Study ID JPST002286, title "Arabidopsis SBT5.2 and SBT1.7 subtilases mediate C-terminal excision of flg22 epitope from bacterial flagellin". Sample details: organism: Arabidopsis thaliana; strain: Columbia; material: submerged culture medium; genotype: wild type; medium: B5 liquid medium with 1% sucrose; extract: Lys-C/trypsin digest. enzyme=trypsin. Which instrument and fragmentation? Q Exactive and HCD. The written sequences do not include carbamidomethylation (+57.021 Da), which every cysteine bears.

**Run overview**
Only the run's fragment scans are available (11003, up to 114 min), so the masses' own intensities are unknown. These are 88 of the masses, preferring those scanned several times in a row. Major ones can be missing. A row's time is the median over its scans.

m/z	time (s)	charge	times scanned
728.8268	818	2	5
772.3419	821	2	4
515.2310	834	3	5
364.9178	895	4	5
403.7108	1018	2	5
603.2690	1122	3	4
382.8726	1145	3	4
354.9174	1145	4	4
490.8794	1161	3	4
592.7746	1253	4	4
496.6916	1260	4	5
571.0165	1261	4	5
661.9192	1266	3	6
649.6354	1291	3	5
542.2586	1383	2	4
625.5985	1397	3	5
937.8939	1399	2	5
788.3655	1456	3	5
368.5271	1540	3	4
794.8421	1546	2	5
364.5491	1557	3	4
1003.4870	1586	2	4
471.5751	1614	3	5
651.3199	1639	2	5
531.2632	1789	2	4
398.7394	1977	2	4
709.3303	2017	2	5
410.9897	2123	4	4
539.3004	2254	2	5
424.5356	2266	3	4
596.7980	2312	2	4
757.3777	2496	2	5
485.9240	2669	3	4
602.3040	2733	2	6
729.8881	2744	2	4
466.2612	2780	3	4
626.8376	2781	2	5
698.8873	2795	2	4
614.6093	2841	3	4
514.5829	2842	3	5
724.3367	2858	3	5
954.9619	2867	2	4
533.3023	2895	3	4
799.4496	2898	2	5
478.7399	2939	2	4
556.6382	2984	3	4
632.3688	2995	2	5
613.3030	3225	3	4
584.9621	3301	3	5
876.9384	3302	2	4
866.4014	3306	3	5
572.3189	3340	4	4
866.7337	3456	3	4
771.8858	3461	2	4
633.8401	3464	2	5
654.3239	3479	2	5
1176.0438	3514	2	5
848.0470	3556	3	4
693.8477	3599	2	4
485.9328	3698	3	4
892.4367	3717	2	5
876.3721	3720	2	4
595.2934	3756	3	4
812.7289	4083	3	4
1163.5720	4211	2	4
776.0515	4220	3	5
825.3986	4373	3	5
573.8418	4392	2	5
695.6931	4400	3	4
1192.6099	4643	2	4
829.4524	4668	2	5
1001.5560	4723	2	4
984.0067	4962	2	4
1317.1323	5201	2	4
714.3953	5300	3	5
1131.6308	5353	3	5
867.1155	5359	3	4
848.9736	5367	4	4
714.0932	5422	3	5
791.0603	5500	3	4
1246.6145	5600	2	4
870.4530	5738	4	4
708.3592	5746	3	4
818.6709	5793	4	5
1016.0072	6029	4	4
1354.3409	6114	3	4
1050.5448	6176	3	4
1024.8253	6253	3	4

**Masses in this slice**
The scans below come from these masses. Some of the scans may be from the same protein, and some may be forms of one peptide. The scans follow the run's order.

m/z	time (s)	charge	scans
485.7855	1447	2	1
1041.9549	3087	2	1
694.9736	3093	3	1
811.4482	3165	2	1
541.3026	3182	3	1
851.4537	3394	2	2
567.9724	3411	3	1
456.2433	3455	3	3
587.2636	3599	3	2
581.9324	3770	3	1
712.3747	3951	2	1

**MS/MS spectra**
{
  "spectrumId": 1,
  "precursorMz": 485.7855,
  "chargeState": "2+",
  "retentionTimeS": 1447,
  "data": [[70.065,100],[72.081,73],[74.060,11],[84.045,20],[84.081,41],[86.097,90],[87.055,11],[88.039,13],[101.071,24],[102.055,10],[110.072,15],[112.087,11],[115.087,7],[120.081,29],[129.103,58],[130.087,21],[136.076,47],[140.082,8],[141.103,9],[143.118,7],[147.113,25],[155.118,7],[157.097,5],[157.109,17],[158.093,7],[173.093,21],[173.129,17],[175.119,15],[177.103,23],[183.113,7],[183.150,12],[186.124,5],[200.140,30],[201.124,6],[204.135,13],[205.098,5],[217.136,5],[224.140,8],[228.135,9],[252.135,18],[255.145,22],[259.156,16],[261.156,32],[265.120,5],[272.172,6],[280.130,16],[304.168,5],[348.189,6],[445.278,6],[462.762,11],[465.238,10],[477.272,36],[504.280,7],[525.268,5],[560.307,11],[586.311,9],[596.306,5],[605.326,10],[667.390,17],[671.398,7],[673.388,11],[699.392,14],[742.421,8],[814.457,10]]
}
Best candidate: RFPQGLPR, probability 90%
Assignments:
  70.065 imm P
  84.045 imm Q-NH3
  86.097 imm L/I
  101.071 imm Q
  112.087 imm R-NH3
  120.081 imm F
  157.109 y1-H2O
  158.093 y1-NH3
  175.119 y1
  255.145 y2-NH3
  272.172 y2
  477.272 prec-NH3 2+
  586.311 b5
  667.390 y6
  671.398 a6
  699.392 b6
  814.457 y7

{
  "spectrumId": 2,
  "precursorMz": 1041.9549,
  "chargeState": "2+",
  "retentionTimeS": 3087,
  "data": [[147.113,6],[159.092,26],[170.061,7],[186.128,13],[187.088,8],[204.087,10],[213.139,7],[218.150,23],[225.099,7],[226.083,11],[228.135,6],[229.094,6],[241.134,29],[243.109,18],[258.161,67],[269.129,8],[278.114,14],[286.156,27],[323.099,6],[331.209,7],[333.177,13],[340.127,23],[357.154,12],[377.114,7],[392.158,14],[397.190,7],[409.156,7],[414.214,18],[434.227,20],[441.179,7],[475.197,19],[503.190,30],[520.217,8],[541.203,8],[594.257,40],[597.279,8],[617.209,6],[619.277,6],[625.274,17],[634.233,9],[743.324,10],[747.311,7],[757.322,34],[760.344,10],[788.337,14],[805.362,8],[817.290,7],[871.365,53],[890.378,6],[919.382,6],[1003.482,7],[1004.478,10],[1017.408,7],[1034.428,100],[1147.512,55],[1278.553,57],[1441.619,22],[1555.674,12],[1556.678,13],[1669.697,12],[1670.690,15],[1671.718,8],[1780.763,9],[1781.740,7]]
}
Best candidate: WVQNNYMIYNYCTDAK, probability 99%
Assignments:
  147.113 y1
  159.092 imm W
  218.150 y2
  228.135 int VQ
  229.094 int NN
  243.109 int QN
  258.161 a2
  278.114 int NY
  286.156 b2
  333.177 y3
  357.154 int QNN
  377.114 int CTD
  392.158 int NNY
  397.190 b3-NH3
  409.156 int NYM
  414.214 b3
  434.227 y4
  441.179 int YNY
  520.217 int QNNY
  594.257 y5
  625.274 b5-NH3
  757.322 y6
  788.337 b6-NH3
  805.362 b6
  871.365 y7
  890.378 y14-H2O 2+
  919.382 b7-NH3
  1017.408 y8-NH3
  1034.428 y8
  1147.512 y9
  1278.553 y10
  1441.619 y11
  1555.674 y12
  1556.678 y12 13C
  1669.697 y13
  1670.690 y13 13C

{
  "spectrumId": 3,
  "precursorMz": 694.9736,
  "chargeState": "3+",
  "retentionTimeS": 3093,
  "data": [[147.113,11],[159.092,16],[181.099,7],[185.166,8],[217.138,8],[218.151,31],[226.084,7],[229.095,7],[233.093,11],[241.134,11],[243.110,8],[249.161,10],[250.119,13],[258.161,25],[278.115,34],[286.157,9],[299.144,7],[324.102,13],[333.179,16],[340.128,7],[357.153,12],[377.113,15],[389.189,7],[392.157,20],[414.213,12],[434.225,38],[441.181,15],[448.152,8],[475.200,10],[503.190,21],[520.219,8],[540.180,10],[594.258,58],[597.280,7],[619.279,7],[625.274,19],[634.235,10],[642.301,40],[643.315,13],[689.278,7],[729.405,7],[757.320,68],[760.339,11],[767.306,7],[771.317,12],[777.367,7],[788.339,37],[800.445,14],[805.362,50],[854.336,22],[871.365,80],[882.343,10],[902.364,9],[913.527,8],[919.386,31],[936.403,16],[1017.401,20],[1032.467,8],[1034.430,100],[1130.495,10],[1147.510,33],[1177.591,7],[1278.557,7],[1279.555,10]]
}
The same neutral mass as scan 2, at another charge and at about the same time. Recurring here: scan 2's y3, y4, y5, y6, y7, y8, y9 and y10.
Best candidate: WVQNNYMIYNYCTDAK, probability 99%
Assignments:
  147.113 y1
  159.092 imm W
  218.151 y2
  229.095 int NN
  243.110 int QN
  250.119 int NY-CO
  258.161 a2
  278.115 int NY
  286.157 b2
  324.102 int YC
  333.179 y3
  357.153 int QNN
  377.113 int CTD
  392.157 int NNY
  414.213 b3
  434.225 y4
  441.181 int YNY
  448.152 int CTDA
  520.219 int QNNY
  540.180 int YCTD
  594.258 y5
  625.274 b5-NH3
  642.301 b5
  757.320 y6
  777.367 a6
  788.339 b6-NH3
  805.362 b6
  854.336 y7-NH3
  871.365 y7
  919.386 b7-NH3
  936.403 b7
  1017.401 y8-NH3
  1032.467 b8-NH3
  1034.430 y8
  1130.495 y9-NH3
  1147.510 y9
  1278.557 y10
  1279.555 y10 13C

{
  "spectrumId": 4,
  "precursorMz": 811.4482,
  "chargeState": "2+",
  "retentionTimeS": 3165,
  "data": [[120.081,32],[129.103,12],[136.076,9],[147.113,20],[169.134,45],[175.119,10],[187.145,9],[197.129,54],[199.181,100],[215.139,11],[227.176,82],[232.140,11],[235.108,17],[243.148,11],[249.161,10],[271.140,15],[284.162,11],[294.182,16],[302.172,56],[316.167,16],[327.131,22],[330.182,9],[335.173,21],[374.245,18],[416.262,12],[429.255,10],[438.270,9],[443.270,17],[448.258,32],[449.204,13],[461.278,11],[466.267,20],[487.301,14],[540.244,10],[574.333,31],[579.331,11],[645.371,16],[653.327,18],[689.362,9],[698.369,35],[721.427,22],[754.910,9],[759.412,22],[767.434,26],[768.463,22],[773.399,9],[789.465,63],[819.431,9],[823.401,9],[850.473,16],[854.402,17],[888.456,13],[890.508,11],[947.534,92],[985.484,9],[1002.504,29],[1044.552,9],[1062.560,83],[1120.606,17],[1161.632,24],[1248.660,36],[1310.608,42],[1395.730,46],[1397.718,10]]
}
Best candidate: IIFSVDGTPIREFK, probability 99%
Assignments:
  120.081 imm F
  129.103 y1-H2O
  147.113 y1
  199.181 a2
  227.176 b2
  235.108 int FS
  294.182 y2
  374.245 b3
  443.270 b4-H2O
  449.204 int FSVD
  461.278 b4
  579.331 y4
  689.362 y12-H2O 2+
  698.369 y12 2+
  754.910 y13 2+
  789.465 y6
  890.508 y7
  947.534 y8
  1044.552 y9-H2O
  1062.560 y9
  1161.632 y10
  1248.660 y11
  1395.730 y12

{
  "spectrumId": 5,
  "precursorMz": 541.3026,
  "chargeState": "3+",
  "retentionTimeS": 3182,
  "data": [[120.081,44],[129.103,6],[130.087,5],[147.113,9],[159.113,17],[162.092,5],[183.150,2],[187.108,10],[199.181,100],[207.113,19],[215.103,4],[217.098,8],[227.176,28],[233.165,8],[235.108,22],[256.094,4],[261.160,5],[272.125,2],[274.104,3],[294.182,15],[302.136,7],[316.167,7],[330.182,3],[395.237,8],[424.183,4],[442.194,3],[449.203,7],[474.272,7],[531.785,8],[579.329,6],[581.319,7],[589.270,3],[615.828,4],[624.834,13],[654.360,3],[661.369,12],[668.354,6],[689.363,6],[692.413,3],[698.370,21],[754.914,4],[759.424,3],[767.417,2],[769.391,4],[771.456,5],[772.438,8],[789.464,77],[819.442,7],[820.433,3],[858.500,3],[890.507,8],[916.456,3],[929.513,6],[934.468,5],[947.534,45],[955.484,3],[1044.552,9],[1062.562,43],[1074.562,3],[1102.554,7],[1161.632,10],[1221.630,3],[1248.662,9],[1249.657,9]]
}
Same neutral mass as scan 4, in a different charge state and at about the same time. The peaks in common include scan 4's y6, y7, y8, y9, y10, y11, y12 2+ and y13 2+.
Best candidate: IIFSVDGTPIREFK, probability 99%
Assignments:
  120.081 imm F
  129.103 y1-H2O
  130.087 y1-NH3
  147.113 y1
  159.113 int SV-CO
  187.108 int SV
  199.181 a2
  207.113 int FS-CO
  215.103 int VD
  217.098 int FS-H2O
  227.176 b2
  233.165 int IF-CO
  235.108 int FS
  256.094 int DGT-H2O
  261.160 int IF
  272.125 int VDG
  274.104 int DGT
  294.182 y2
  302.136 int SVD
  395.237 y6 2+
  449.203 int FSVD
  474.272 y8 2+
  531.785 y9 2+
  579.329 y4
  581.319 y10 2+
  615.828 y11-H2O 2+
  624.834 y11 2+
  689.363 y12-H2O 2+
  692.413 y5
  698.370 y12 2+
  754.914 y13 2+
  771.456 y6-H2O
  772.438 y6-NH3
  789.464 y6
  890.507 y7
  947.534 y8
  1044.552 y9-H2O
  1062.562 y9
  1161.632 y10
  1248.662 y11
  1249.657 y11 13C

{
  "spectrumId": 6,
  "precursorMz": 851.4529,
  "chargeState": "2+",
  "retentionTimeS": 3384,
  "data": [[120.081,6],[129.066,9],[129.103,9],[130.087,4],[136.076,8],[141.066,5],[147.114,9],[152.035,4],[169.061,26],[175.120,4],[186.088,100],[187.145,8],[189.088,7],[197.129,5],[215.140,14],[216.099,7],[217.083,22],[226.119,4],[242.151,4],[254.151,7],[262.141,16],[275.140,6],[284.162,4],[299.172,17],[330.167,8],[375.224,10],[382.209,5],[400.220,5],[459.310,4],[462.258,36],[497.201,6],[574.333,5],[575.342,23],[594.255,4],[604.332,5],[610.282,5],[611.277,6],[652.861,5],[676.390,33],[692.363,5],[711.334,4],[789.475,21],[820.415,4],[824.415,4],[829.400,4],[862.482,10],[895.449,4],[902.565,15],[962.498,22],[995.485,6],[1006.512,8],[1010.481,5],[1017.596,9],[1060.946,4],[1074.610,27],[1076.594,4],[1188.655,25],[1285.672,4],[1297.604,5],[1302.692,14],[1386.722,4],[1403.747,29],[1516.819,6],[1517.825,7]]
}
Best candidate: GQITNNGDLLTLSLDK, probability 99%
Assignments:
  129.103 y1-H2O
  130.087 y1-NH3
  147.114 y1
  169.061 b2-NH3
  186.088 b2
  187.145 int IT-CO
  197.129 int IT-H2O
  215.140 int IT
  216.099 int TN
  242.151 int QI
  262.141 y2
  299.172 b3
  375.224 y3
  382.209 b4-H2O
  400.220 b4
  462.258 y4
  575.342 y5
  611.277 b6-NH3
  676.390 y6
  789.475 y7
  902.565 y8
  1017.596 y9
  1074.610 y10
  1188.655 y11
  1285.672 y12-NH3
  1302.692 y12
  1386.722 y13-NH3
  1403.747 y13
  1516.819 y14
  1517.825 y14 13C

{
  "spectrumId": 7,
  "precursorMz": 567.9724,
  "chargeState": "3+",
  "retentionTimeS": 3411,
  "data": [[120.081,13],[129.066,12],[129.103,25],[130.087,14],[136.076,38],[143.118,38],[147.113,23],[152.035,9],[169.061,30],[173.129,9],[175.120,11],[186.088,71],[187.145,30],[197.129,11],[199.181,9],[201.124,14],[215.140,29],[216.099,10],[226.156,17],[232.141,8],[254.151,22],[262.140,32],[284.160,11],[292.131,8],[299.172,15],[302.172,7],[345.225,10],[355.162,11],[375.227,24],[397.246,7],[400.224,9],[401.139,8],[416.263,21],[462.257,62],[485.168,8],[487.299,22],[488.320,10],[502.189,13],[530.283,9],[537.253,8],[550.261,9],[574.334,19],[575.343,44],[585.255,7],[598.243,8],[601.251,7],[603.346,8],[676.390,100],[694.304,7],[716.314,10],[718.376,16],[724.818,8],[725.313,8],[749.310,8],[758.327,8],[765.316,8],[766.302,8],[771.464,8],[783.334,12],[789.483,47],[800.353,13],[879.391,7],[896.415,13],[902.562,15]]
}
Same neutral mass as scan 6, at another charge and at about the same time. Shared peaks include that scan's y1, y2, y3, y4, y5, y6, y7 and y8.
Best candidate: GQITNNGDLLTLSLDK, probability 99%
Assignments:
  129.103 y1-H2O
  130.087 y1-NH3
  147.113 y1
  169.061 b2-NH3
  173.129 int LS-CO
  186.088 b2
  187.145 int IT-CO
  197.129 int IT-H2O
  201.124 int LS
  215.140 int IT
  216.099 int TN
  262.140 y2
  284.160 int TLS-H2O
  299.172 b3
  302.172 int TLS
  375.227 y3
  400.224 b4
  462.257 y4
  575.343 y5
  676.390 y6
  771.464 y7-H2O
  783.334 b8-NH3
  789.483 y7
  800.353 b8
  896.415 b9-NH3
  902.562 y8

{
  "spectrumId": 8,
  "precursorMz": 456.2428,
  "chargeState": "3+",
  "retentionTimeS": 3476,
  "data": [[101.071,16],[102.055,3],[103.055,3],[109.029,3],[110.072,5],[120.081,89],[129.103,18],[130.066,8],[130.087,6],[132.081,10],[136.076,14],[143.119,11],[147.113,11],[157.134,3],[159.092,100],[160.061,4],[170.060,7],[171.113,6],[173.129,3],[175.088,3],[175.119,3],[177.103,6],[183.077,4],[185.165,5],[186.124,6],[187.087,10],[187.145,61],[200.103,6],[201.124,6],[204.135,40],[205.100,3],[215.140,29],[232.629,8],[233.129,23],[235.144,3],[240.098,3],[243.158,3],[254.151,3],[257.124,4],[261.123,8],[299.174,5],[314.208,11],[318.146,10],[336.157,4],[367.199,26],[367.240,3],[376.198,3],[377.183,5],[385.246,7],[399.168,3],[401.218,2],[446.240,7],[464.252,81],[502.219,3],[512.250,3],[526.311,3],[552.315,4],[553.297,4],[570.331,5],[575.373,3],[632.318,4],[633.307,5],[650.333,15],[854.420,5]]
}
Best candidate: TLVAQGFWPYGK, probability 99%
Assignments:
  101.071 imm Q
  120.081 imm F
  129.103 y1-H2O
  130.087 y1-NH3
  136.076 imm Y
  143.119 int VA-CO
  147.113 y1
  159.092 imm W
  171.113 int VA
  177.103 int GF-CO
  186.124 y2-H2O
  187.145 a2
  200.103 int AQ
  204.135 y2
  205.100 int GF
  215.140 b2
  232.629 y4 2+
  233.129 int PY-CO
  257.124 int AQG
  261.123 int PY
  299.174 int VAQ
  314.208 b3
  318.146 int PYG
  367.199 y3
  385.246 b4
  446.240 y4-H2O
  464.252 y4
  552.315 b6-H2O
  553.297 b6-NH3
  570.331 b6
  633.307 y5-NH3
  650.333 y5
  854.420 y7

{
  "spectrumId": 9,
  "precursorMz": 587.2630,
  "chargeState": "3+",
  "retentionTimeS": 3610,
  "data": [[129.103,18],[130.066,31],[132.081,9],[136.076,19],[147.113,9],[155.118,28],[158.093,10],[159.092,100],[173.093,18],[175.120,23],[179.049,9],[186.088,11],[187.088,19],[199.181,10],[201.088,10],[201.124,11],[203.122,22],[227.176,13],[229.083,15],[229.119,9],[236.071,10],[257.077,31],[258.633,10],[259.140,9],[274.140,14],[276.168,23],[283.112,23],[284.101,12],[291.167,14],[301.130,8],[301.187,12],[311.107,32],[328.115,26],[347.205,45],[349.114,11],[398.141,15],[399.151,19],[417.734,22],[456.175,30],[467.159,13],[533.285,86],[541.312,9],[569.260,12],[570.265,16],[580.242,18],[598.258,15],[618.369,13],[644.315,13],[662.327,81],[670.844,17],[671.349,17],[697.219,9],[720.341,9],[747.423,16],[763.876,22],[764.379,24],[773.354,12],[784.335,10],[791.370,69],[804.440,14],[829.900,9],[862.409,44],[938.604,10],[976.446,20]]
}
Best candidate: M[Oxidation]YSSLWNAEEWATR, probability 99%
Assignments:
  136.076 imm Y
  158.093 y1-NH3
  159.092 imm W
  173.093 int AT
  175.120 y1
  186.088 int NA
  201.088 int AE
  201.124 int SL
  258.633 y4-NH3 2+
  259.140 y2-NH3
  276.168 y2
  283.112 a2
  301.130 int WN
  311.107 b2
  347.205 y3
  398.141 b3
  467.159 b4-H2O
  533.285 y4
  570.265 a5
  580.242 b5-H2O
  598.258 b5
  644.315 y5-H2O
  662.327 y5
  720.341 b6-CH4SO
  773.354 y6-H2O
  784.335 b6
  791.370 y6
  862.409 y7
  976.446 y8

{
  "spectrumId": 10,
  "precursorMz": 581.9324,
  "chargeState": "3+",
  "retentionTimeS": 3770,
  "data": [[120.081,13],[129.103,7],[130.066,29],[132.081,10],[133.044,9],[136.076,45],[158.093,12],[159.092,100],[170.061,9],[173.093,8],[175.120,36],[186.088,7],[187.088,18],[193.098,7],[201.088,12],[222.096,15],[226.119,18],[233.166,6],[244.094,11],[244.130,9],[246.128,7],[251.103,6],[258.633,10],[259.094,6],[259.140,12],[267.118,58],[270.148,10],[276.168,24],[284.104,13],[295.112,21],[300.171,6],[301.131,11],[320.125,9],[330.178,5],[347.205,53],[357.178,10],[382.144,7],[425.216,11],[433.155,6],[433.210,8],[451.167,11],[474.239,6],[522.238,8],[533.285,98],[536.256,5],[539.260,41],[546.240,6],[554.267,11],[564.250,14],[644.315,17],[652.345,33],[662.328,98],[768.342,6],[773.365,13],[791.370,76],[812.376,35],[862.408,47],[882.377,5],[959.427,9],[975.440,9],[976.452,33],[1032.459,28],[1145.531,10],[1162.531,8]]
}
Compared with scan 9, the neutral mass is about 15.99 Da lighter. Recurring here: scan 9's y1, y2, y3, y4, y5, y6, y7 and y8. Shifted by that mass: that scan's b2 to 295.112, b3 to 382.144, b6 to 768.342.
Best candidate: MYSSLWNAEEWATR, probability 99%
Assignments:
  136.076 imm Y
  158.093 y1-NH3
  159.092 imm W
  173.093 int AT
  175.120 y1
  186.088 int NA
  201.088 int AE
  251.103 int YS
  258.633 y4-NH3 2+
  259.094 int EE
  259.140 y2-NH3
  267.118 a2
  276.168 y2
  295.112 b2
  300.171 int LW
  301.131 int WN
  330.178 y3-NH3
  347.205 y3
  382.144 b3
  451.167 b4-H2O
  474.239 int SSLW
  533.285 y4
  564.250 b5-H2O
  644.315 y5-H2O
  662.328 y5
  768.342 b6
  773.365 y6-H2O
  791.370 y6
  862.408 y7
  882.377 b7
  959.427 y8-NH3
  976.452 y8
  1162.531 y9

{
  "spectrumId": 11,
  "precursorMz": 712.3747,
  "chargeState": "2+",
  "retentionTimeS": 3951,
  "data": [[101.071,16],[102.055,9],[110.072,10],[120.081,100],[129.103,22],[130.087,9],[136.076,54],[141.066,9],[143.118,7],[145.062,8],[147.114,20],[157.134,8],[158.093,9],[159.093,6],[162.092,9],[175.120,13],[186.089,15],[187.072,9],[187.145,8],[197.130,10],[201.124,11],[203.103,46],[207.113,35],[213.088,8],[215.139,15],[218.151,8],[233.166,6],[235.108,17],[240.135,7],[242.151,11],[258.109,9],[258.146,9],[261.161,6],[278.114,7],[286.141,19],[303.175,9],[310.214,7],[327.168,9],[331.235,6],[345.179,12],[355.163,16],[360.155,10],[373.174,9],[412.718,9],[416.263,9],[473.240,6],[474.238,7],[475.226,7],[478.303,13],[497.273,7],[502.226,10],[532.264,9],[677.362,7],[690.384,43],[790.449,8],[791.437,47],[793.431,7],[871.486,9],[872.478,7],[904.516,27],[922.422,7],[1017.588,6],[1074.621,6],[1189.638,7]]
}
Best candidate: FSDGLITPDFLAK, probability 99%
Assignments:
  120.081 imm F
  129.103 y1-H2O
  130.087 y1-NH3
  147.114 y1
  187.145 int IT-CO
  197.130 int IT-H2O
  201.124 y2-NH3
  207.113 a2
  213.088 int PD
  215.139 int IT
  218.151 y2
  233.166 int FL-CO
  235.108 b2
  261.161 int FL
  286.141 int DGL
  331.235 y3
  360.155 int PDF
  373.174 int SDGL
  473.240 int PDFL
  478.303 y4
  502.226 b5-H2O
  690.384 y6
  791.437 y7
  904.516 y8
  1074.621 y10

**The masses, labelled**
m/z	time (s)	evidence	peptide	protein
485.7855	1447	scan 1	RFPQGLPR	XTH23
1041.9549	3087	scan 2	WVQNNYMIYNYCTDAK	XTH23
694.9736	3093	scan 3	WVQNNYMIYNYCTDAK	XTH23
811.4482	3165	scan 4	IIFSVDGTPIREFK	XTH23
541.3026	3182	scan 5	IIFSVDGTPIREFK	XTH23
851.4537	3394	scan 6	GQITNNGDLLTLSLDK	XTH23
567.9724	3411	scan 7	GQITNNGDLLTLSLDK	XTH23
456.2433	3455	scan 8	TLVAQGFWPYGK	GLL22
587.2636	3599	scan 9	M[Oxidation]YSSLWNAEEWATR	XTH23
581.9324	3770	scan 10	MYSSLWNAEEWATR	XTH23
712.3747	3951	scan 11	FSDGLITPDFLAK	GLL22

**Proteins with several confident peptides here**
- Scans 1, 2, 3, 4, 5, 6, 7, 9 and 10: 5 peptides of Probable xyloglucan endotransglucosylase/hydrolase protein 23 (XTH23, Q38910, Arabidopsis thaliana). These scans cover residues 39-54, 154-167, 184-197 and 258-281 of its 286 residues.
- Scans 8 and 11: 2 peptides of GDSL esterase/lipase 22 (GLL22, Q1H583, Arabidopsis thaliana). These scans cover residues 56-67 and 76-88 of its 391 residues.